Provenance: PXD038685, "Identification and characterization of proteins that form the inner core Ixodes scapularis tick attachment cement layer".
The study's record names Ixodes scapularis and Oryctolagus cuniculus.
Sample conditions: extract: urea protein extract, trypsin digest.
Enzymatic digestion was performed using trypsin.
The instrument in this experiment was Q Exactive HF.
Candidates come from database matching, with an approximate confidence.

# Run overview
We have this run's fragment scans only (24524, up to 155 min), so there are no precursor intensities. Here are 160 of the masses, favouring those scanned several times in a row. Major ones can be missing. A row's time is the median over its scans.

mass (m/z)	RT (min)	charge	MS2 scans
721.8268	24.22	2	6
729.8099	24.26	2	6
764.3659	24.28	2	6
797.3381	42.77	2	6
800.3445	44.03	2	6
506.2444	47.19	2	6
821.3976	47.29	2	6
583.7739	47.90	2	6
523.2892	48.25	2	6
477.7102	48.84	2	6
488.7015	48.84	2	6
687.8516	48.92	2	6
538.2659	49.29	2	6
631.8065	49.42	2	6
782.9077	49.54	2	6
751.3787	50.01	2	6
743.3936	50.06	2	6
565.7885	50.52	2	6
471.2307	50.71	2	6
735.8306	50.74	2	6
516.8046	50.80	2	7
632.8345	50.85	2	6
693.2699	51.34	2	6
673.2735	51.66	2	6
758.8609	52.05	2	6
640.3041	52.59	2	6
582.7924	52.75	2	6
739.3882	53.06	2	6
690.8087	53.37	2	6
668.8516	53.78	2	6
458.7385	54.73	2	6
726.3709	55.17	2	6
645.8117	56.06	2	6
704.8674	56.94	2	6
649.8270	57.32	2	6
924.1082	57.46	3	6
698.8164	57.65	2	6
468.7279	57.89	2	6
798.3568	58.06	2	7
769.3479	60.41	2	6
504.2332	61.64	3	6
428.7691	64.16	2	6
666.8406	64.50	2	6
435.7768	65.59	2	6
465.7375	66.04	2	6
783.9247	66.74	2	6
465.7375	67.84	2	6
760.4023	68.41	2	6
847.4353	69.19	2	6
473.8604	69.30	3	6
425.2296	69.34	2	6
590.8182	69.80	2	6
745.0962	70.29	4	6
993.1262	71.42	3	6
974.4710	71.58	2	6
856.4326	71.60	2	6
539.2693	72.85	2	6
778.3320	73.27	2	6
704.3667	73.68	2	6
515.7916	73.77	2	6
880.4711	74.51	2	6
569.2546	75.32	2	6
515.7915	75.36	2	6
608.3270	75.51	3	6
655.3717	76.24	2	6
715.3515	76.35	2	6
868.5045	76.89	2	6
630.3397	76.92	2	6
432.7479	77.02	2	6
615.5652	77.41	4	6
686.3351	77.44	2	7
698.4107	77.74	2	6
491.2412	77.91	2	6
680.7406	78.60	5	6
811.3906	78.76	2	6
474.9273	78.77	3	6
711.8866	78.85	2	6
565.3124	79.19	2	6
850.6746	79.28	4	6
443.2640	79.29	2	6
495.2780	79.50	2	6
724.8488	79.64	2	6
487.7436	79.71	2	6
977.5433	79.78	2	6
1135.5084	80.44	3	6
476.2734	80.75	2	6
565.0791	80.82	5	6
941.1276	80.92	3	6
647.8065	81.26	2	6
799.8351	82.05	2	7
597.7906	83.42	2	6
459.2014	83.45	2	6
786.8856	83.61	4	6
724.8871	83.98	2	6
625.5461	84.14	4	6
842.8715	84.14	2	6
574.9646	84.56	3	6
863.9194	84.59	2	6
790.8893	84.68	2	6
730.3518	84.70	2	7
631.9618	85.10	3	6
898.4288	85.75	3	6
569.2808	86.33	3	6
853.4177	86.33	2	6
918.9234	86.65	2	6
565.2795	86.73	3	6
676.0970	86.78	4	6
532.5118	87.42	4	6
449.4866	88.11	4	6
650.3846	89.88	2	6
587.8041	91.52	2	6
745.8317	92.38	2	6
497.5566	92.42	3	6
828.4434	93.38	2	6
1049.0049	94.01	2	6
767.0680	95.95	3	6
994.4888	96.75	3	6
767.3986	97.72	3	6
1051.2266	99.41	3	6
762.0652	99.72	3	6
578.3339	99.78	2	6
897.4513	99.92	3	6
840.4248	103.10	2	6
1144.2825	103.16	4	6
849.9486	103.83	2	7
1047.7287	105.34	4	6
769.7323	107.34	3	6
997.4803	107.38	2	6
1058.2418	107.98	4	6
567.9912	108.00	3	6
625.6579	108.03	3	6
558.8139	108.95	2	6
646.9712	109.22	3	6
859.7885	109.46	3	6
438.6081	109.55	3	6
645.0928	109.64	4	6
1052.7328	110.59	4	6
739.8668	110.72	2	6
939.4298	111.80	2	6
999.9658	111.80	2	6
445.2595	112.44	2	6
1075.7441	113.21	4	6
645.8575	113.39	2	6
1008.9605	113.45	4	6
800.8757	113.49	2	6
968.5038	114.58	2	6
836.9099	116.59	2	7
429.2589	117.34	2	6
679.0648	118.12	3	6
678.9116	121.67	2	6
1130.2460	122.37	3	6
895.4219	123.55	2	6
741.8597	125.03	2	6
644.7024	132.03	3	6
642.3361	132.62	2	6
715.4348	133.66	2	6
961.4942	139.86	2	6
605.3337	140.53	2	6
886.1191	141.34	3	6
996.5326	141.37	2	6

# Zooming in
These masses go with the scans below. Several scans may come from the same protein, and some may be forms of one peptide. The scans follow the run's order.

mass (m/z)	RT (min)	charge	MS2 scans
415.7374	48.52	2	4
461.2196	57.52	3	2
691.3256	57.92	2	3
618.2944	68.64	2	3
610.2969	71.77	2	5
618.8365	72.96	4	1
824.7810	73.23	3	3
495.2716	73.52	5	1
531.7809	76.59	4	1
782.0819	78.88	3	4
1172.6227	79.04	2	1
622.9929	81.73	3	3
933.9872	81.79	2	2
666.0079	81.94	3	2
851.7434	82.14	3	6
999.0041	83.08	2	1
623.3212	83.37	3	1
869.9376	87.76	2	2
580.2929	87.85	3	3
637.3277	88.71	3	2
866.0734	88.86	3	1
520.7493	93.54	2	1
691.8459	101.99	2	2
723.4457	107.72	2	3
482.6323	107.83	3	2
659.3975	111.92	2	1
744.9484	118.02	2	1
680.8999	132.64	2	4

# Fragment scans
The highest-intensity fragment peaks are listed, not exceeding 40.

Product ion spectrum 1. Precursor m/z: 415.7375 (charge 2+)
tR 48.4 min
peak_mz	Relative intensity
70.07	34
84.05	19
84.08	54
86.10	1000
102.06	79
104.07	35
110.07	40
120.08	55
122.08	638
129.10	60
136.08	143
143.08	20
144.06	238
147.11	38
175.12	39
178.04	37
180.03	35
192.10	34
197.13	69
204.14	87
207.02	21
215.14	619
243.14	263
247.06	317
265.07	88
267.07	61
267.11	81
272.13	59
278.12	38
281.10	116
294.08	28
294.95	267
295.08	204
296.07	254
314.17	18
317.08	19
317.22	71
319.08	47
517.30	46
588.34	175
Possible identities:
1. LEAAELGK	99%
Peak annotations: [(147.11, "y1"), (204.14, "y2"), (317.22, "y3"), (517.30, "y5"), (588.34, "y6"), (243.14, "b2"), (314.17, "b3"), (129.10, "y1-H2O"), (215.14, "a2"), (143.08, "int(AA)"), (272.13, "int(EAA)"), (84.05, "immonium E-H2O"), (84.08, "immonium K-NH3"), (86.10, "immonium L/I"), (102.06, "immonium E")]

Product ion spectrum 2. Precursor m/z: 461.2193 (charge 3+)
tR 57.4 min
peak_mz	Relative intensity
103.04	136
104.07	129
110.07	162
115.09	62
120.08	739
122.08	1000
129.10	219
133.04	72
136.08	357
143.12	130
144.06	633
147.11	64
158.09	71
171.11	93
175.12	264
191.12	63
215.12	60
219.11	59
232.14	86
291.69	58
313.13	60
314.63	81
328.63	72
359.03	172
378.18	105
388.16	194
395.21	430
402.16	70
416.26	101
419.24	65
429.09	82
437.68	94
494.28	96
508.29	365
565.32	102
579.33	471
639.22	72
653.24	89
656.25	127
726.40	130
Possible identities:
1. C(+57.02)DKDHFAIYGR	99%
Peak annotations: [(175.12, "y1"), (232.14, "y2"), (395.21, "y3"), (508.29, "y4"), (579.33, "y5"), (726.40, "y6"), (656.25, "b5"), (328.63, "b5 2+"), (402.16, "b6 2+"), (437.68, "b7 2+"), (158.09, "y1-NH3"), (215.12, "y2-NH3"), (378.18, "y3-NH3"), (639.22, "b5-NH3"), (133.04, "a1"), (191.12, "int(FA-CO)"), (219.11, "int(FA)"), (110.07, "immonium H"), (120.08, "immonium F"), (136.08, "immonium Y")]

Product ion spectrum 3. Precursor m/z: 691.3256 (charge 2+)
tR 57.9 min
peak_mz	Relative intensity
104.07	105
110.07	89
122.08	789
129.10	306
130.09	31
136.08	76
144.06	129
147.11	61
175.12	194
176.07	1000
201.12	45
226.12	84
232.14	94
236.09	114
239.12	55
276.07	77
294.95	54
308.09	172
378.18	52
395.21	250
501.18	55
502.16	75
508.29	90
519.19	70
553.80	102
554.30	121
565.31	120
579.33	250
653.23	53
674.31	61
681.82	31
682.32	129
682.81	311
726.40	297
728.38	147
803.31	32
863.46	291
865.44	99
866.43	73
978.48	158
Same neutral mass as scan 2, in a different charge state. The peaks in common include that scan's y1, y2, y3, y4, y5 and y6.
Possible identities:
1. C(+57.02)DKDHFAIYGR	99%
Peak annotations: [(175.12, "y1"), (232.14, "y2"), (395.21, "y3"), (508.29, "y4"), (579.33, "y5"), (726.40, "y6"), (863.46, "y7"), (978.48, "y8"), (553.80, "y9 2+"), (276.07, "b2"), (519.19, "b4"), (378.18, "y3-NH3"), (501.18, "b4-H2O"), (502.16, "b4-NH3"), (682.32, "prec-H2O 2+"), (682.81, "prec-NH3 2+"), (110.07, "immonium H"), (136.08, "immonium Y"), (554.30, "y9 2+ isotope")]

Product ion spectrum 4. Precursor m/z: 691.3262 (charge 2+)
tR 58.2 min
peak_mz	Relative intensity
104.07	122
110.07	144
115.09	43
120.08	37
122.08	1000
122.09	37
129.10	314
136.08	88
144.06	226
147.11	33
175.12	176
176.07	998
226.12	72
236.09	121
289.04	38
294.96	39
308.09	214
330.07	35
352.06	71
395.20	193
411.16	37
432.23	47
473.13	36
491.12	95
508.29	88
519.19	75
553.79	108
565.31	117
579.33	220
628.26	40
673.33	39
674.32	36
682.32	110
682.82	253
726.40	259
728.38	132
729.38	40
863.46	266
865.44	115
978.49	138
The same precursor as scan 3 and at about the same time. The peaks in common include scan 3's y1, y3, y4, y5, y6, y7, y8 and y9 2+.
Possible identities:
1. C(+57.02)DKDHFAIYGR	99%
Peak annotations: [(175.12, "y1"), (395.20, "y3"), (508.29, "y4"), (579.33, "y5"), (726.40, "y6"), (863.46, "y7"), (432.23, "y7 2+"), (978.49, "y8"), (553.79, "y9 2+"), (519.19, "b4"), (682.32, "prec-H2O 2+"), (682.82, "prec-NH3 2+"), (110.07, "immonium H"), (120.08, "immonium F"), (136.08, "immonium Y")]

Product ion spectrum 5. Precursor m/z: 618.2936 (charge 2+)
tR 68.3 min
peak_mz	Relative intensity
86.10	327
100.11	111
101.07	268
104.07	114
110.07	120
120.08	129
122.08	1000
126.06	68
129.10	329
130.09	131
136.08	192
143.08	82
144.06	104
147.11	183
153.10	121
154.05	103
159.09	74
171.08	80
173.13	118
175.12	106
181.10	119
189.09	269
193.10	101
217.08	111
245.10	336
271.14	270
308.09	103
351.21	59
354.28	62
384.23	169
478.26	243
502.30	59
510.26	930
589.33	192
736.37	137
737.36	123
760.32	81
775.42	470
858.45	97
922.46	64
Possible identities:
1. SEPM(+15.99)WSQNIK	99%
Peak annotations: [(147.11, "y1"), (502.30, "y4"), (589.33, "y5"), (775.42, "y6"), (922.46, "y7"), (510.26, "y8 2+"), (217.08, "b2"), (129.10, "y1-H2O"), (130.09, "y1-NH3"), (858.45, "y7-CH4SO"), (478.26, "y8-CH4SO 2+"), (189.09, "a2"), (760.32, "int(PM(+15.99)WSQN)"), (86.10, "immonium L/I"), (101.07, "immonium Q"), (159.09, "immonium W")]

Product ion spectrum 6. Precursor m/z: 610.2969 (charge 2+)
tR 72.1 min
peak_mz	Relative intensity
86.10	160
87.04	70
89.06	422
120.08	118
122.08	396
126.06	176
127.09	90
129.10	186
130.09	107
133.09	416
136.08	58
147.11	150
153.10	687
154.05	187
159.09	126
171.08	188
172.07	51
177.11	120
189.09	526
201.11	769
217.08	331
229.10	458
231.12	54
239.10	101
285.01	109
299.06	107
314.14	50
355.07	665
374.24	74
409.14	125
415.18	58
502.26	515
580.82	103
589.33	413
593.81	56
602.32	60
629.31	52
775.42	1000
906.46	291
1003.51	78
Against scan 5, the neutral mass is about 15.99 Da lighter. Recurring here: scan 5's b2, y1, y5 and y6. Moved by the same mass, divided by the ion's charge: that scan's y7 to 906.46, y8 2+ to 502.26.
Possible identities:
1. SEPMWSQNIK	99%
Peak annotations: [(147.11, "y1"), (374.24, "y3"), (589.33, "y5"), (775.42, "y6"), (906.46, "y7"), (1003.51, "y8"), (502.26, "y8 2+"), (217.08, "b2"), (314.14, "b3"), (129.10, "y1-H2O"), (130.09, "y1-NH3"), (189.09, "a2"), (415.18, "int(PMW)"), (86.10, "immonium L/I"), (159.09, "immonium W")]

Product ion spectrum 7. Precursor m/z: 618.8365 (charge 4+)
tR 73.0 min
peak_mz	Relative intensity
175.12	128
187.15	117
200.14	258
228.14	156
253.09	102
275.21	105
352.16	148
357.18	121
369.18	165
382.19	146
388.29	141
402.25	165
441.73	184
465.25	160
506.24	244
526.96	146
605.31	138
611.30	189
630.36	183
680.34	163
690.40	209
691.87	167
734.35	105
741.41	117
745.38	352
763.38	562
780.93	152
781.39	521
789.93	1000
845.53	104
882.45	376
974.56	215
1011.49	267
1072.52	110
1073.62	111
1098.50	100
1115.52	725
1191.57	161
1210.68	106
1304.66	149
Possible identities:
1. VDHLSQTLPVGDHVETLQDLKK	99%
Peak annotations: [(275.21, "y2"), (388.29, "y3"), (974.56, "y8"), (1073.62, "y9"), (1210.68, "y10"), (691.87, "y12 2+"), (741.41, "y13 2+"), (789.93, "y14 2+"), (526.96, "y14 3+"), (352.16, "b3"), (465.25, "b4"), (680.34, "b6"), (781.39, "b7"), (780.93, "y14-H2O 2+"), (763.38, "b7-H2O"), (382.19, "b7-H2O 2+"), (253.09, "int(DH)"), (357.18, "int(LQD)"), (369.18, "int(PVGD)"), (506.24, "int(PVGDH)"), (605.31, "int(PVGDHV)")]

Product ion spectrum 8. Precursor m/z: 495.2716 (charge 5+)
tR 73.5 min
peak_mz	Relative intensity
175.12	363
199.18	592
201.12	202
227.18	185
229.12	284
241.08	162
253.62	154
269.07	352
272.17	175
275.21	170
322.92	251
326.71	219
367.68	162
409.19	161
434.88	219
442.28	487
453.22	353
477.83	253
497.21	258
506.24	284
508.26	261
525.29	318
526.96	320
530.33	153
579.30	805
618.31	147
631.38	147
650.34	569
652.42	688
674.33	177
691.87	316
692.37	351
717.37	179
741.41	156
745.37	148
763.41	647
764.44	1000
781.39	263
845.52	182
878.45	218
Same neutral mass as scan 7, in a different charge state. The peaks in common include that scan's b7, y2, y12 2+, y13 2+ and y14 3+.
Possible identities:
1. VDHLSQTLPVGDHVETLQDLKK	90%
Peak annotations: [(275.21, "y2"), (631.38, "y5"), (845.52, "y7"), (691.87, "y12 2+"), (741.41, "y13 2+"), (526.96, "y14 3+"), (781.39, "b7"), (692.37, "y12 2+ isotope")]
Looks chimeric with: IDLAAMTTR (2+), giving y1 175.12, b2 229.12, y4 508.26, y5 579.30, y6 650.34, y8 878.45

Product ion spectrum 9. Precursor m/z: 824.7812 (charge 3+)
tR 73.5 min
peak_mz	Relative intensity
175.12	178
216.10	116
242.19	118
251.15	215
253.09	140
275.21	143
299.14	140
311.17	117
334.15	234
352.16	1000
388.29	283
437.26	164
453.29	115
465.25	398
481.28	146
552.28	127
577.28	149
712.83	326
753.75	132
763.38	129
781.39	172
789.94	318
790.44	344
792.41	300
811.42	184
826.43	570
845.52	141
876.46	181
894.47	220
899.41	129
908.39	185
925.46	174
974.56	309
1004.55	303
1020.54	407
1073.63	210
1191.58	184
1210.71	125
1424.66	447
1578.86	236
Same neutral mass as scan 8, in a different charge state and at about the same time. The peaks in common include that scan's b7, y2 and y7.
Possible identities:
1. VDHLSQTLPVGDHVETLQDLKK	90%
Peak annotations: [(275.21, "y2"), (388.29, "y3"), (845.52, "y7"), (974.56, "y8"), (1073.63, "y9"), (1578.86, "y14"), (789.94, "y14 2+"), (1004.55, "y18 2+"), (352.16, "b3"), (465.25, "b4"), (552.28, "b5"), (781.39, "b7"), (894.47, "b8"), (334.15, "b3-H2O"), (763.38, "b7-H2O"), (876.46, "b8-H2O"), (437.26, "a4"), (216.10, "int(SQ)"), (242.19, "int(LK)"), (251.15, "int(HL)"), (253.09, "int(DH)"), (790.44, "y14 2+ isotope")]

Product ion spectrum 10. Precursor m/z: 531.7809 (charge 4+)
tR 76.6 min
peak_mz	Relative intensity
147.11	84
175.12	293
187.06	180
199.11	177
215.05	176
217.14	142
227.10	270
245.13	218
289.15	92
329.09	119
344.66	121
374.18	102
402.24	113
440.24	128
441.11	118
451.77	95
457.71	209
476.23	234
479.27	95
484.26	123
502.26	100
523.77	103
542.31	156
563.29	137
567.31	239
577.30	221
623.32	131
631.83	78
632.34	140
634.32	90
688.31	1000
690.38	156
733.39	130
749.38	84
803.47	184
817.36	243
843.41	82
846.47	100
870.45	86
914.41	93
Possible identities:
1. KVNHFVDYFQLTNNKEK	90%
Peak annotations: [(147.11, "y1"), (632.34, "y5"), (733.39, "y6"), (245.13, "y6 3+"), (846.47, "y7"), (479.27, "b4"), (502.26, "b8 2+"), (634.32, "y10-NH3 2+")]
Looks chimeric with: FPEPDWDR (2+), giving y1 175.12, b3 374.18, y3 476.23, y5 688.31, y6 817.36, y7 914.41

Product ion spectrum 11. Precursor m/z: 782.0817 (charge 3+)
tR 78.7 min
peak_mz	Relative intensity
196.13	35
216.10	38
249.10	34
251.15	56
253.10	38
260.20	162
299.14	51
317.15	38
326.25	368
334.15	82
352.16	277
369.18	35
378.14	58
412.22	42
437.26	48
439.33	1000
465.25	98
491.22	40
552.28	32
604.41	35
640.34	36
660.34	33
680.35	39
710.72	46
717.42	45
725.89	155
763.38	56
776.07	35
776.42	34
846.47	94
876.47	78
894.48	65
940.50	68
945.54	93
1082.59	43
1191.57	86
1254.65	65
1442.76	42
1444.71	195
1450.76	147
Compared with scan 7, the neutral mass is about 128.09 Da lighter. Recurring here: scan 7's b3, b4 and b6. Shifted by that mass, divided by the ion's charge: scan 7's y3 to 260.20 (y2 here), y8 to 846.47 (y7 here), y9 to 945.54 (y8 here), y10 to 1082.59 (y9 here), y14 2+ to 725.89 (y13 2+ here).
Possible identities:
1. VDHLSQTLPVGDHVETLQDLK	99%
Peak annotations: [(260.20, "y2"), (717.42, "y6"), (846.47, "y7"), (945.54, "y8"), (1082.59, "y9"), (1254.65, "y11"), (1450.76, "y13"), (725.89, "y13 2+"), (940.50, "y17 2+"), (710.72, "y19 3+"), (352.16, "b3"), (465.25, "b4"), (552.28, "b5"), (680.35, "b6"), (894.48, "b8"), (334.15, "b3-H2O"), (763.38, "b7-H2O"), (876.47, "b8-H2O"), (437.26, "a4"), (216.10, "int(SQ)"), (251.15, "int(HL)"), (253.10, "int(DH)"), (299.14, "int(SQT-H2O)"), (317.15, "int(SQT)"), (369.18, "int(PVGD)")]

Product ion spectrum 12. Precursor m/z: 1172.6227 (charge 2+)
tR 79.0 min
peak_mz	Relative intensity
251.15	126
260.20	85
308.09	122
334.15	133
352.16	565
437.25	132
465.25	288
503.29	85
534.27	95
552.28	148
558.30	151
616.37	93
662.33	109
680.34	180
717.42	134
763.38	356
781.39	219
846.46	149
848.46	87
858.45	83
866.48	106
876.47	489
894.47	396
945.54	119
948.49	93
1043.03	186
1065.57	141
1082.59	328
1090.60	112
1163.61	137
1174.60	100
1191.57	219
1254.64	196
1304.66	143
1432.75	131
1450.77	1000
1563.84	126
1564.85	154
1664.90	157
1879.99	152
The same neutral mass as scan 11, at another charge and at about the same time. Shared peaks include scan 11's b8, y2, y6, y7, y8, y9, y11 and y13.
Possible identities:
1. VDHLSQTLPVGDHVETLQDLK	99%
Peak annotations: [(260.20, "y2"), (503.29, "y4"), (616.37, "y5"), (717.42, "y6"), (846.46, "y7"), (945.54, "y8"), (1082.59, "y9"), (1254.64, "y11"), (1450.77, "y13"), (1563.84, "y14"), (1664.90, "y15"), (1879.99, "y17"), (1065.57, "y19 2+"), (352.16, "b3"), (465.25, "b4"), (552.28, "b5"), (680.34, "b6"), (781.39, "b7"), (894.47, "b8"), (1090.60, "b10"), (1043.03, "b19 2+"), (1432.75, "y13-H2O"), (334.15, "b3-H2O"), (534.27, "b5-H2O"), (662.33, "b6-H2O"), (763.38, "b7-H2O"), (876.47, "b8-H2O"), (437.25, "a4"), (866.48, "a8"), (1163.61, "prec-H2O 2+"), (251.15, "int(HL)"), (1564.85, "y14 isotope")]

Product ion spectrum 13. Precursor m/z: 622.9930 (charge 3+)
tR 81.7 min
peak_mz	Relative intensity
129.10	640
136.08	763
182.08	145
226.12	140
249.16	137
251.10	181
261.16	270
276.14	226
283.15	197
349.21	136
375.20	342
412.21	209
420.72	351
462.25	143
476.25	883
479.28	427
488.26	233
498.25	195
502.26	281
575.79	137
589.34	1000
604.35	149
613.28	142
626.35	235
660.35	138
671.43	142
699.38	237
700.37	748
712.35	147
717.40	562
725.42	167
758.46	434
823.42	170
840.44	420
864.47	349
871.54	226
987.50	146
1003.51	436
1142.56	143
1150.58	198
Against scan 10, the neutral mass is about 257.14 Da lighter. Shared peaks include scan 10's b4 and b8 2+. Shifted by that mass: scan 10's y5 to 375.20 (y3 here), y6 to 476.25 (y4 here), y7 to 589.34 (y5 here).
Possible identities:
1. KVNHFVDYFQLTNNK	99%
Peak annotations: [(261.16, "y2"), (375.20, "y3"), (476.25, "y4"), (589.34, "y5"), (717.40, "y6"), (864.47, "y7"), (1142.56, "y9"), (479.28, "b4"), (626.35, "b5"), (725.42, "b6"), (840.44, "b7"), (420.72, "b7 2+"), (1003.51, "b8"), (502.26, "b8 2+"), (1150.58, "b9"), (575.79, "b9 2+"), (129.10, "y1-H2O"), (699.38, "y6-H2O"), (700.37, "y6-NH3"), (462.25, "b4-NH3"), (823.42, "b7-NH3"), (412.21, "b7-NH3 2+"), (276.14, "int(FQ)"), (498.25, "int(VNHF)"), (136.08, "immonium Y")]

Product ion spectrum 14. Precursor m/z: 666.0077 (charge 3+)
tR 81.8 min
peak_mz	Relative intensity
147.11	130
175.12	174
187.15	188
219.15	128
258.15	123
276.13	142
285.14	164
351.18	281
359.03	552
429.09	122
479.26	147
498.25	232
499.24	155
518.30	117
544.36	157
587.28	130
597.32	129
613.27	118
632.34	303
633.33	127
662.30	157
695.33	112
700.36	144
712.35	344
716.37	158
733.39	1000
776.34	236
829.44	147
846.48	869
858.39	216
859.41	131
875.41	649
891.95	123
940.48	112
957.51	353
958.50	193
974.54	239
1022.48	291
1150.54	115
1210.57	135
Compared with scan 10, this peptide measures about 128.09 Da lighter. Shared peaks include that scan's y1, y5, y6 and y7. Moved by the same mass: that scan's b4 to 351.18 (b3 here).
Possible identities:
1. VNHFVDYFQLTNNKEK	99%
Peak annotations: [(147.11, "y1"), (518.30, "y4"), (632.34, "y5"), (733.39, "y6"), (846.48, "y7"), (974.54, "y8"), (700.36, "y11 2+"), (891.95, "y14 2+"), (351.18, "b3"), (498.25, "b4"), (597.32, "b5"), (712.35, "b6"), (875.41, "b7"), (1022.48, "b8"), (1150.54, "b9"), (258.15, "y2-H2O"), (716.37, "y6-NH3"), (829.44, "y7-NH3"), (957.51, "y8-NH3"), (479.26, "y8-NH3 2+"), (695.33, "b6-NH3"), (858.39, "b7-NH3"), (285.14, "int(HF)"), (499.24, "int(HFVD)")]

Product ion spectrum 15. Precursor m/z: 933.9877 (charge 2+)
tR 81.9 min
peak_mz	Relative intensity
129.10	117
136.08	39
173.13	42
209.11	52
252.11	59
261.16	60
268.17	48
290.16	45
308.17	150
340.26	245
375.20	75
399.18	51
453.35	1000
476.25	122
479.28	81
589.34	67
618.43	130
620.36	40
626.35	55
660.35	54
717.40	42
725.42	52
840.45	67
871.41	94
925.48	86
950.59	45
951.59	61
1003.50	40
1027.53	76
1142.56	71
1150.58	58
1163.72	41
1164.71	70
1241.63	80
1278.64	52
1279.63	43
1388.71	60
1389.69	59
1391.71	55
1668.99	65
The same neutral mass as scan 13, at another charge and at about the same time. Shared peaks include scan 13's b8, b9, y2, y3, y4, y5, y6 and y9.
Possible identities:
1. KVNHFVDYFQLTNNK	99%
Peak annotations: [(261.16, "y2"), (375.20, "y3"), (476.25, "y4"), (589.34, "y5"), (717.40, "y6"), (1027.53, "y8"), (1142.56, "y9"), (1241.63, "y10"), (1388.71, "y11"), (479.28, "b4"), (626.35, "b5"), (725.42, "b6"), (840.45, "b7"), (1003.50, "b8"), (1150.58, "b9"), (1278.64, "b10"), (1391.71, "b11"), (129.10, "y1-H2O"), (925.48, "prec-NH3 2+"), (399.18, "int(NHF)"), (136.08, "immonium Y")]

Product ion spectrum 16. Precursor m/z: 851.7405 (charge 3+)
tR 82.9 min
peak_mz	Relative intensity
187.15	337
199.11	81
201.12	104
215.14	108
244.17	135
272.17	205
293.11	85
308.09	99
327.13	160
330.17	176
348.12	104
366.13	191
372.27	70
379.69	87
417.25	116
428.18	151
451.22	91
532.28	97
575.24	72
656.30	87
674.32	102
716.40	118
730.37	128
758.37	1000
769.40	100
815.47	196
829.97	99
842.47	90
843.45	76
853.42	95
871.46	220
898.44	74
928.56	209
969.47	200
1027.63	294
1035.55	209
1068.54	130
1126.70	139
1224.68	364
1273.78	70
Possible identities:
1. TLDLEEVHDANTDTQLPEDLER	90%
Peak annotations: [(417.25, "y3"), (532.28, "y4"), (758.37, "y6"), (379.69, "y6 2+"), (871.46, "y7"), (215.14, "b2"), (330.17, "b3"), (187.15, "a2")]

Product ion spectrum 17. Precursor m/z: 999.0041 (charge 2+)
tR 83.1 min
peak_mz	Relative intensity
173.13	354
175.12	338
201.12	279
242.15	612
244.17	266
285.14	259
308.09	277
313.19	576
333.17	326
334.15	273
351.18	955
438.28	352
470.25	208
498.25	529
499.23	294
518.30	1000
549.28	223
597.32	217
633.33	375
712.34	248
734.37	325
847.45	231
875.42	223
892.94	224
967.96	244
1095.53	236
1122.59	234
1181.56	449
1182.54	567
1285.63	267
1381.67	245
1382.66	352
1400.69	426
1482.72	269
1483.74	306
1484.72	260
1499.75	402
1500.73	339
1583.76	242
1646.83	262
Relative to scan 14, the neutral mass is about 0.99 Da heavier. Shared peaks include scan 14's b3, b4, b5, b6, b7 and y4. Shifted by that mass: that scan's y5 to 633.33, y6 to 734.37.
Possible identities:
1. VNHFVDYFQLTN(+0.98)NKEK	90%
Peak annotations: [(518.30, "y4"), (633.33, "y5"), (734.37, "y6"), (847.45, "y7"), (1122.59, "y9"), (1285.63, "y10"), (1400.69, "y11"), (1499.75, "y12"), (1646.83, "y13"), (351.18, "b3"), (498.25, "b4"), (597.32, "b5"), (712.34, "b6"), (875.42, "b7"), (1382.66, "y11-H2O"), (1482.72, "y12-NH3"), (333.17, "b3-H2O"), (334.15, "b3-NH3"), (470.25, "a4"), (242.15, "int(QL)"), (285.14, "int(HF)"), (499.23, "int(HFVD)")]

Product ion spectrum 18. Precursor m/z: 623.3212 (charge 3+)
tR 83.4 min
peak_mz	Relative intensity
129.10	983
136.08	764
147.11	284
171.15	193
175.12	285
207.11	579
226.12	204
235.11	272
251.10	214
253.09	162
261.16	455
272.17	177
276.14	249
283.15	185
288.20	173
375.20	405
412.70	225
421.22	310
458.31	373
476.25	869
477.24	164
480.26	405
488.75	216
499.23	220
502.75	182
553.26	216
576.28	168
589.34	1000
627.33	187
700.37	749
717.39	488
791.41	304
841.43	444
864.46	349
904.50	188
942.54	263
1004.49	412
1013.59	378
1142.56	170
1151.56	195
Compared with scan 15, the neutral mass is about 0.98 Da heavier. The peaks in common include scan 15's y2, y3, y4, y5, y6 and y9. Moved by the same mass: scan 15's b4 to 480.26, b5 to 627.33, b7 to 841.43, b8 to 1004.49, b9 to 1151.56.
Possible identities:
1. KVN(+0.98)HFVDYFQLTNNK	95%
Peak annotations: [(147.11, "y1"), (261.16, "y2"), (375.20, "y3"), (476.25, "y4"), (589.34, "y5"), (717.39, "y6"), (864.46, "y7"), (1142.56, "y9"), (480.26, "b4"), (627.33, "b5"), (841.43, "b7"), (421.22, "b7 2+"), (1004.49, "b8"), (502.75, "b8 2+"), (1151.56, "b9"), (576.28, "b9 2+"), (129.10, "y1-H2O"), (700.37, "y6-NH3"), (412.70, "b7-NH3 2+"), (253.09, "int(N(+0.98)H)"), (276.14, "int(FQ)"), (136.08, "immonium Y")]

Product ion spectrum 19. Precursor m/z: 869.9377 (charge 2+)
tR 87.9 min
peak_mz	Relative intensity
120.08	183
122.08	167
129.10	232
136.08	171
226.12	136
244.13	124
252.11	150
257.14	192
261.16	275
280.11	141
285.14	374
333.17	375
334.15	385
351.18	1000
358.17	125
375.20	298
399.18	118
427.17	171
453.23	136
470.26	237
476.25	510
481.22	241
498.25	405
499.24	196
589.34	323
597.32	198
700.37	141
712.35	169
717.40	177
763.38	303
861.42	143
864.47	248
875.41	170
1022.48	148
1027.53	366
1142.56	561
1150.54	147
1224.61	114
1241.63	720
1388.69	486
Against scan 13, this peptide measures about 128.10 Da lighter. Recurring here: scan 13's y2, y3, y4, y5, y6, y7 and y9. Shifted by that mass: scan 13's b4 to 351.18 (b3 here), b5 to 498.25 (b4 here), b6 to 597.32 (b5 here), b7 to 712.35 (b6 here), b8 to 875.41 (b7 here).
Possible identities:
1. VNHFVDYFQLTNNK	99%
Peak annotations: [(261.16, "y2"), (375.20, "y3"), (476.25, "y4"), (589.34, "y5"), (717.40, "y6"), (864.47, "y7"), (1027.53, "y8"), (1142.56, "y9"), (1241.63, "y10"), (1388.69, "y11"), (763.38, "y12 2+"), (351.18, "b3"), (498.25, "b4"), (597.32, "b5"), (712.35, "b6"), (875.41, "b7"), (1022.48, "b8"), (1150.54, "b9"), (129.10, "y1-H2O"), (244.13, "y2-NH3"), (358.17, "y3-NH3"), (700.37, "y6-NH3"), (1224.61, "y10-NH3"), (333.17, "b3-H2O"), (334.15, "b3-NH3"), (481.22, "b4-NH3"), (470.26, "a4"), (861.42, "prec-NH3 2+"), (252.11, "int(NH)"), (257.14, "int(HF-CO)"), (285.14, "int(HF)"), (399.18, "int(NHF)"), (120.08, "immonium F"), (136.08, "immonium Y")]

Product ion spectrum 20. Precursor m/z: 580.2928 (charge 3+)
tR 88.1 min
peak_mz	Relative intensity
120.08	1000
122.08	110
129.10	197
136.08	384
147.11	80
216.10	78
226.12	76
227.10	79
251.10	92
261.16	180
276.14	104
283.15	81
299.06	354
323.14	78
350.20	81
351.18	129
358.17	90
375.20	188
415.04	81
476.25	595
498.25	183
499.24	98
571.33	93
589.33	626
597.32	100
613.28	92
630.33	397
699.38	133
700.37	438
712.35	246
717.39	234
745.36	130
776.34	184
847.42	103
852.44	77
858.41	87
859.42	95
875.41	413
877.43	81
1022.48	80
The same neutral mass as scan 19, in a different charge state and at about the same time. Recurring here: that scan's b6, b7, b8, y2, y3, y4, y5 and y6.
Possible identities:
1. VNHFVDYFQLTNNK	99%
Peak annotations: [(147.11, "y1"), (261.16, "y2"), (375.20, "y3"), (476.25, "y4"), (589.33, "y5"), (717.39, "y6"), (351.18, "b3"), (498.25, "b4"), (597.32, "b5"), (712.35, "b6"), (875.41, "b7"), (1022.48, "b8"), (129.10, "y1-H2O"), (358.17, "y3-NH3"), (571.33, "y5-H2O"), (699.38, "y6-H2O"), (700.37, "y6-NH3"), (350.20, "y6-H2O 2+"), (847.42, "a7"), (216.10, "int(TN)"), (276.14, "int(FQ)"), (120.08, "immonium F"), (136.08, "immonium Y")]

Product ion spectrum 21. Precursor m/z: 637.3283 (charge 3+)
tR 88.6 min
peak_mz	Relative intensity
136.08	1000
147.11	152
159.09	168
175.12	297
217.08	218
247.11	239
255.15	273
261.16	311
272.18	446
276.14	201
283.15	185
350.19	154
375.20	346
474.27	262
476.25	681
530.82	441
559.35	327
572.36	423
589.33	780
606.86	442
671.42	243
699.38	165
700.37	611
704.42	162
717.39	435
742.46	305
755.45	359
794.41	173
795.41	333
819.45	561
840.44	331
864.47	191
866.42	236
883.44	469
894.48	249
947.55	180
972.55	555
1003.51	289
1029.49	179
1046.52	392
Relative to scan 15, this peptide measures about 43.00 Da heavier. Shared peaks include scan 15's y2, y3, y4, y5 and y6. Moved by the same mass: scan 15's b7 to 883.44, b8 to 1046.52.
Possible identities:
1. K(+43.01)VNHFVDYFQLTNNK	75%
2. (+43.01)-KVNHFVDYFQLTNNK	15%
Localization is not certain.
Peak annotations (top candidate): [(147.11, "y1"), (261.16, "y2"), (375.20, "y3"), (476.25, "y4"), (589.33, "y5"), (717.39, "y6"), (883.44, "b7"), (1046.52, "b8"), (699.38, "y6-H2O"), (700.37, "y6-NH3"), (350.19, "y6-H2O 2+"), (866.42, "b7-NH3"), (1029.49, "b8-NH3"), (276.14, "int(FQ)"), (136.08, "immonium Y")]

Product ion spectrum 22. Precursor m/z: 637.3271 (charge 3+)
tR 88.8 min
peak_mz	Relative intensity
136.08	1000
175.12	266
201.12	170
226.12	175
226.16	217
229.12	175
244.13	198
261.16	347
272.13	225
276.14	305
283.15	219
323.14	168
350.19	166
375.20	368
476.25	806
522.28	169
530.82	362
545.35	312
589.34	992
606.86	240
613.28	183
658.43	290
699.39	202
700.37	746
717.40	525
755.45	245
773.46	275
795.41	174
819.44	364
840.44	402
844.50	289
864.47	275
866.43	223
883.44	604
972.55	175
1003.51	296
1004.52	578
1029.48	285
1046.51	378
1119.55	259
Relative to scan 15, this peptide measures about 43.00 Da heavier. Recurring here: scan 15's y2, y3, y4, y5 and y6. Moved by the same mass: that scan's b4 to 522.28, b7 to 883.44, b8 to 1046.51.
Possible identities:
1. K(+43.01)VNHFVDYFQLTNNK	65%
2. (+43.01)-KVNHFVDYFQLTNNK	20%
Localization is not certain.
Peak annotations (top candidate): [(261.16, "y2"), (375.20, "y3"), (476.25, "y4"), (589.34, "y5"), (717.40, "y6"), (864.47, "y7"), (522.28, "b4"), (883.44, "b7"), (1046.51, "b8"), (244.13, "y2-NH3"), (699.39, "y6-H2O"), (700.37, "y6-NH3"), (350.19, "y6-H2O 2+"), (866.43, "b7-NH3"), (1029.48, "b8-NH3"), (276.14, "int(FQ)"), (136.08, "immonium Y")]

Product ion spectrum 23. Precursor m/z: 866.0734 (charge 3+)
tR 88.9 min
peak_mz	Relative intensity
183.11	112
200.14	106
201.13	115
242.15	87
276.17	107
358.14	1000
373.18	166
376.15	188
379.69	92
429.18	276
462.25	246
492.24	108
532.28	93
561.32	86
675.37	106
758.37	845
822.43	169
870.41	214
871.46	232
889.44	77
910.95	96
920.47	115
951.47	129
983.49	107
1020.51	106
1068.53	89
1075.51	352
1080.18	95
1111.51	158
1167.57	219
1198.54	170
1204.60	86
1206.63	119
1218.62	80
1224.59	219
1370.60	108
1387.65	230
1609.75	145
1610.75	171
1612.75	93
Possible identities:
1. (+43.01)-TLDLEEVHDANTDTQLPEDLER	40%
Peak annotations: [(532.28, "y4"), (758.37, "y6"), (379.69, "y6 2+"), (871.46, "y7"), (373.18, "b3")]

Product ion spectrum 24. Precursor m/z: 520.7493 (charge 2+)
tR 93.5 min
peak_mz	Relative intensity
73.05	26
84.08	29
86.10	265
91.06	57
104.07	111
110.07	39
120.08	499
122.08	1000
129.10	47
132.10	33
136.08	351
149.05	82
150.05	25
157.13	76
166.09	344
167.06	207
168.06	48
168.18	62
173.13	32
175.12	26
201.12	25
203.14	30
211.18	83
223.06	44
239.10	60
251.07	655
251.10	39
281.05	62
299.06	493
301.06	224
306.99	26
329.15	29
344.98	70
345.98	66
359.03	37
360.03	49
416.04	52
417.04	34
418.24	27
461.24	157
Possible identities: unassigned

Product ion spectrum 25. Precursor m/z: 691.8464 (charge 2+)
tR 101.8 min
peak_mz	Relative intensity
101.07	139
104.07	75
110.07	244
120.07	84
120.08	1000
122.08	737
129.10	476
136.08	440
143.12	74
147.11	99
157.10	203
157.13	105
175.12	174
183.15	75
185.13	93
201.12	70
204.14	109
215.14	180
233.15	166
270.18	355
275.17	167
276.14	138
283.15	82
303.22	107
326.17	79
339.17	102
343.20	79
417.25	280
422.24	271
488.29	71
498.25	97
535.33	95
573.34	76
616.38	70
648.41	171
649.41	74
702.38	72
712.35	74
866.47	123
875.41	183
Compared with scan 20, the neutral mass is about 356.18 Da lighter. Shared peaks include scan 20's b4, b6 and b7. Moved by the same mass: scan 20's y4 to 120.07 (y1 here), y5 to 233.15 (y2 here).
Possible identities:
1. VNHFVDYFQLT	85%
Peak annotations: [(120.07, "y1"), (233.15, "y2"), (498.25, "b4"), (712.35, "b6"), (875.41, "b7"), (215.14, "y2-H2O"), (343.20, "y3-H2O"), (101.07, "immonium Q"), (110.07, "immonium H"), (120.08, "immonium F"), (136.08, "immonium Y")]

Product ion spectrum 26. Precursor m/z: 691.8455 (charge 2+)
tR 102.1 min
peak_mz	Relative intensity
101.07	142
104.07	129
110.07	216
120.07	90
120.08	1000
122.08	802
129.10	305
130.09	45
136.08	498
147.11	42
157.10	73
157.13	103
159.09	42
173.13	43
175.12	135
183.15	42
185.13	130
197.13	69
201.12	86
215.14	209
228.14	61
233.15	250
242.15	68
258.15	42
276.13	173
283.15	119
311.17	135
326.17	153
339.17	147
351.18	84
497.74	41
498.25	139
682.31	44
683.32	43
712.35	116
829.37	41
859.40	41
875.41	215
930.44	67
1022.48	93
The same precursor as scan 25 and at about the same time. Recurring here: that scan's b4, b6, b7, y1 and y2.
Possible identities:
1. VNHFVDYFQLT	99%
Peak annotations: [(120.07, "y1"), (233.15, "y2"), (351.18, "b3"), (498.25, "b4"), (712.35, "b6"), (875.41, "b7"), (1022.48, "b8"), (215.14, "y2-H2O"), (242.15, "int(QL)"), (276.13, "int(FQ)"), (101.07, "immonium Q"), (110.07, "immonium H"), (120.08, "immonium F"), (136.08, "immonium Y")]

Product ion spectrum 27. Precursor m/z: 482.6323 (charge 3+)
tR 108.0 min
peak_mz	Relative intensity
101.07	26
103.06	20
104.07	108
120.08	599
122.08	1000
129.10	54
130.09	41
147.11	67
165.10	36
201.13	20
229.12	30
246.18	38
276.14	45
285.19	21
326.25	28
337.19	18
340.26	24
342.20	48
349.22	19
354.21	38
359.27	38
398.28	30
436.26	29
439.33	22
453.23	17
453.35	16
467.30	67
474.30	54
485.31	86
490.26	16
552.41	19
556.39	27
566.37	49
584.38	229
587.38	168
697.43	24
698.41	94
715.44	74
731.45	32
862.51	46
Possible identities:
1. KGVLSVFQLDLVK	99%
Peak annotations: [(147.11, "y1"), (246.18, "y2"), (359.27, "y3"), (474.30, "y4"), (587.38, "y5"), (715.44, "y6"), (862.51, "y7"), (285.19, "b3"), (398.28, "b4"), (485.31, "b5"), (584.38, "b6"), (731.45, "b7"), (129.10, "y1-H2O"), (130.09, "y1-NH3"), (697.43, "y6-H2O"), (698.41, "y6-NH3"), (349.22, "y6-H2O 2+"), (467.30, "b5-H2O"), (566.37, "b6-H2O"), (556.39, "a6"), (201.13, "int(LS)"), (229.12, "int(LD)"), (276.14, "int(FQ)"), (342.20, "int(LDL)"), (101.07, "immonium Q"), (120.08, "immonium F")]

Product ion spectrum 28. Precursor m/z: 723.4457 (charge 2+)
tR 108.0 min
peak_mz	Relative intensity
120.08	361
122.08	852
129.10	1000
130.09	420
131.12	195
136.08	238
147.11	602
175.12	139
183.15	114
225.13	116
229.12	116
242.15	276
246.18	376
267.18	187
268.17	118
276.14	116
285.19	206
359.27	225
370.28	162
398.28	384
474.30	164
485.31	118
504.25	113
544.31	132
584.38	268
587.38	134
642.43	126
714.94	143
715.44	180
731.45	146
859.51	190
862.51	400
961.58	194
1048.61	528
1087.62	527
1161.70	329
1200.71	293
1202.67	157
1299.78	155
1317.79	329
Same neutral mass as scan 27, in a different charge state and at about the same time. Shared peaks include scan 27's b7, y1, y2, y3, y4, y5, y6 and y7.
Possible identities:
1. KGVLSVFQLDLVK	99%
Peak annotations: [(147.11, "y1"), (246.18, "y2"), (359.27, "y3"), (474.30, "y4"), (587.38, "y5"), (715.44, "y6"), (862.51, "y7"), (961.58, "y8"), (1048.61, "y9"), (1161.70, "y10"), (1317.79, "y12"), (285.19, "b3"), (398.28, "b4"), (485.31, "b5"), (584.38, "b6"), (731.45, "b7"), (859.51, "b8"), (1087.62, "b10"), (544.31, "b10 2+"), (1200.71, "b11"), (1299.78, "b12"), (129.10, "y1-H2O"), (130.09, "y1-NH3"), (267.18, "b3-H2O"), (268.17, "b3-NH3"), (370.28, "a4"), (229.12, "int(LD)"), (242.15, "int(QL)"), (276.14, "int(FQ)"), (504.25, "int(FQLD)"), (120.08, "immonium F")]

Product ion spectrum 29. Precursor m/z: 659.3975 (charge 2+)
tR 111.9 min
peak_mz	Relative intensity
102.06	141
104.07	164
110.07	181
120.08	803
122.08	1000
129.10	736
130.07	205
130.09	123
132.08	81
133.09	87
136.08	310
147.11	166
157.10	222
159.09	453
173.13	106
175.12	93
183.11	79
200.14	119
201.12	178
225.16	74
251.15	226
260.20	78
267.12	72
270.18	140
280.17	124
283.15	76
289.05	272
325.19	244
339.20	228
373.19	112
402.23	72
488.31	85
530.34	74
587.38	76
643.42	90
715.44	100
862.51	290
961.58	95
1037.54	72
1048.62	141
Compared with scan 27, the neutral mass is about 128.09 Da lighter. Shared peaks include scan 27's y1, y5, y6 and y7. Shifted by that mass: scan 27's b3 to 157.10 (b2 here), b4 to 270.18 (b3 here).
Possible identities:
1. GVLSVFQLDLVK	99%
Peak annotations: [(147.11, "y1"), (587.38, "y5"), (715.44, "y6"), (862.51, "y7"), (961.58, "y8"), (1048.62, "y9"), (157.10, "b2"), (270.18, "b3"), (130.09, "y1-NH3"), (339.20, "b4-H2O"), (129.10, "a2"), (120.08, "immonium F")]

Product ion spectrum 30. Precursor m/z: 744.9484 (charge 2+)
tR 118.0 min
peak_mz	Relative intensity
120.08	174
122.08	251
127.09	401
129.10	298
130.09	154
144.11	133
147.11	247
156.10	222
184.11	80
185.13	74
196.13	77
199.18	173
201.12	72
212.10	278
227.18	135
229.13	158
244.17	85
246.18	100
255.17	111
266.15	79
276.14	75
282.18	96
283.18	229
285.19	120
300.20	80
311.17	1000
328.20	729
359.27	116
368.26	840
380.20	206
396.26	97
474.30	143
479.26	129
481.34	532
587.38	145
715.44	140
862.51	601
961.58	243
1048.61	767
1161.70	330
Relative to scan 28, the neutral mass is about 43.01 Da heavier. Shared peaks include that scan's y3, y4, y5, y6, y7, y8, y9 and y10. Shifted by that mass: scan 28's b3 to 328.20.
Possible identities:
1. K(+43.01)GVLSVFQLDLVK	90%
Peak annotations: [(147.11, "y1"), (246.18, "y2"), (359.27, "y3"), (474.30, "y4"), (587.38, "y5"), (715.44, "y6"), (862.51, "y7"), (961.58, "y8"), (1048.61, "y9"), (1161.70, "y10"), (229.13, "b2"), (328.20, "b3"), (129.10, "y1-H2O"), (130.09, "y1-NH3"), (212.10, "b2-NH3"), (311.17, "b3-NH3"), (144.11, "a1"), (300.20, "a3"), (201.12, "int(LS)"), (276.14, "int(FQ)"), (120.08, "immonium F")]

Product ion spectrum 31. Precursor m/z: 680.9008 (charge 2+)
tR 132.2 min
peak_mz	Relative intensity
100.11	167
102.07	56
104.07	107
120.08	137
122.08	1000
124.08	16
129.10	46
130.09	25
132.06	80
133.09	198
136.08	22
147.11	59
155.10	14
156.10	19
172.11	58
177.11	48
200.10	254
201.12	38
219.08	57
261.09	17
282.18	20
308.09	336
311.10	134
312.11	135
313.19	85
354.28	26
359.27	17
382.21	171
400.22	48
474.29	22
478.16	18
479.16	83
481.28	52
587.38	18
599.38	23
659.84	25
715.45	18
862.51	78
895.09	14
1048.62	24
Compared with scan 29, this peptide measures about 43.01 Da heavier. Recurring here: that scan's y1, y5, y6, y7 and y9. Moved by the same mass: that scan's b2 to 200.10, b3 to 313.19.
Possible identities:
1. (+43.01)-GVLSVFQLDLVK	90%
Peak annotations: [(147.11, "y1"), (359.27, "y3"), (474.29, "y4"), (587.38, "y5"), (715.45, "y6"), (862.51, "y7"), (1048.62, "y9"), (200.10, "b2"), (313.19, "b3"), (400.22, "b4"), (129.10, "y1-H2O"), (130.09, "y1-NH3"), (382.21, "b4-H2O"), (481.28, "b5-H2O"), (172.11, "a2"), (120.08, "immonium F")]

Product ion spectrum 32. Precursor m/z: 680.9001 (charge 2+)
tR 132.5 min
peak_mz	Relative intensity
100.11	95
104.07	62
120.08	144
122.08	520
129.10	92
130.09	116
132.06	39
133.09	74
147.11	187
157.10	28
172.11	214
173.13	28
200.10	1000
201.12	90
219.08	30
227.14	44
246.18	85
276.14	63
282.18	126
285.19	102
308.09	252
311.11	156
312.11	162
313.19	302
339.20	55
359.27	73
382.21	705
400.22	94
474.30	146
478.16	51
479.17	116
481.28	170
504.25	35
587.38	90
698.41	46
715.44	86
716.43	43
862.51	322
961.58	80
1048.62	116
The same precursor as scan 31 and at about the same time. Recurring here: scan 31's b4, y1, y3, y4, y5, y6, y7 and y9.
Possible identities:
1. (+43.01)-GVLSVFQLDLVK	90%
Peak annotations: [(147.11, "y1"), (246.18, "y2"), (359.27, "y3"), (474.30, "y4"), (587.38, "y5"), (715.44, "y6"), (862.51, "y7"), (961.58, "y8"), (1048.62, "y9"), (200.10, "b2"), (313.19, "b3"), (400.22, "b4"), (129.10, "y1-H2O"), (130.09, "y1-NH3"), (698.41, "y6-NH3"), (382.21, "b4-H2O"), (481.28, "b5-H2O"), (172.11, "a2"), (285.19, "a3"), (173.13, "int(LS-CO)"), (201.12, "int(LS)"), (276.14, "int(FQ)"), (504.25, "int(FQLD)"), (120.08, "immonium F")]

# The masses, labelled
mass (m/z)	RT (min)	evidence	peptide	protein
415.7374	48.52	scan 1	LEAAELGK	Hemelipoglycoprotein, putative (B7Q406)
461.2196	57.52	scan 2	C(+57.02)DKDHFAIYGR	Hemelipoglycoprotein, putative (B7Q406)
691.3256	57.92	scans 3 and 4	C(+57.02)DKDHFAIYGR	Hemelipoglycoprotein, putative (B7Q406)
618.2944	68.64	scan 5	SEPM(+15.99)WSQNIK	Hemelipoglycoprotein, putative (B7Q406)
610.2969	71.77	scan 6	SEPMWSQNIK	Hemelipoglycoprotein, putative (B7Q406)
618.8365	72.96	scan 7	VDHLSQTLPVGDHVETLQDLKK	Hemelipoglycoprotein, putative (B7Q406)
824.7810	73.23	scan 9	VDHLSQTLPVGDHVETLQDLKK	Hemelipoglycoprotein, putative (B7Q406)
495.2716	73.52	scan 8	VDHLSQTLPVGDHVETLQDLKK	Hemelipoglycoprotein, putative (B7Q406)
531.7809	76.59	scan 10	KVNHFVDYFQLTNNKEK	Hemelipoglycoprotein, putative (B7Q406)
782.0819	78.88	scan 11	VDHLSQTLPVGDHVETLQDLK	Hemelipoglycoprotein, putative (B7Q406)
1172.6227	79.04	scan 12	VDHLSQTLPVGDHVETLQDLK	Hemelipoglycoprotein, putative (B7Q406)
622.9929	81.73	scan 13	KVNHFVDYFQLTNNK	Hemelipoglycoprotein, putative (B7Q406)
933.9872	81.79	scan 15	KVNHFVDYFQLTNNK	Hemelipoglycoprotein, putative (B7Q406)
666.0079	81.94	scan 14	VNHFVDYFQLTNNKEK	Hemelipoglycoprotein, putative (B7Q406)
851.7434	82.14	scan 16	TLDLEEVHDANTDTQLPEDLER	Hemelipoglycoprotein, putative (B7Q406)
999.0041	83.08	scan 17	VNHFVDYFQLTN(+0.98)NKEK	Hemelipoglycoprotein, putative (B7Q406)
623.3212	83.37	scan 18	KVN(+0.98)HFVDYFQLTNNK	Hemelipoglycoprotein, putative (B7Q406)
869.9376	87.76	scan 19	VNHFVDYFQLTNNK	Hemelipoglycoprotein, putative (B7Q406)
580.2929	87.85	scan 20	VNHFVDYFQLTNNK	Hemelipoglycoprotein, putative (B7Q406)
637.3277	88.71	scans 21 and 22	K(+43.01)VNHFVDYFQLTNNK (site uncertain)	Hemelipoglycoprotein, putative (B7Q406)
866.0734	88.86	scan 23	(+43.01)-TLDLEEVHDANTDTQLPEDLER (only a guess)	Hemelipoglycoprotein, putative (B7Q406), if the peptide is right
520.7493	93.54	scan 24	unknown	-
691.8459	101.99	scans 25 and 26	VNHFVDYFQLT	Hemelipoglycoprotein, putative (B7Q406)
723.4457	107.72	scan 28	KGVLSVFQLDLVK	Hemelipoglycoprotein, putative (B7Q406)
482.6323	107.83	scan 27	KGVLSVFQLDLVK	Hemelipoglycoprotein, putative (B7Q406)
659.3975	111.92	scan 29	GVLSVFQLDLVK	Hemelipoglycoprotein, putative (B7Q406)
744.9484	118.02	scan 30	K(+43.01)GVLSVFQLDLVK	Hemelipoglycoprotein, putative (B7Q406)
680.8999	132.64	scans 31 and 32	(+43.01)-GVLSVFQLDLVK	Hemelipoglycoprotein, putative (B7Q406)

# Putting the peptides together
- Scans 1, 2, 3, 4, 5, 6, 7, 8, 9, 10, 11, 12, 13, 14, 15, 16, 17, 18, 19, 20, 21, 22, 25, 26, 27, 28, 29, 30, 31 and 32: 13 peptides of Hemelipoglycoprotein, putative (IscW_ISCW021709, B7Q406). These scans cover residues 110-140, 186-196 and 259-318 of its 1556 residues. Scan 23 may belong here too.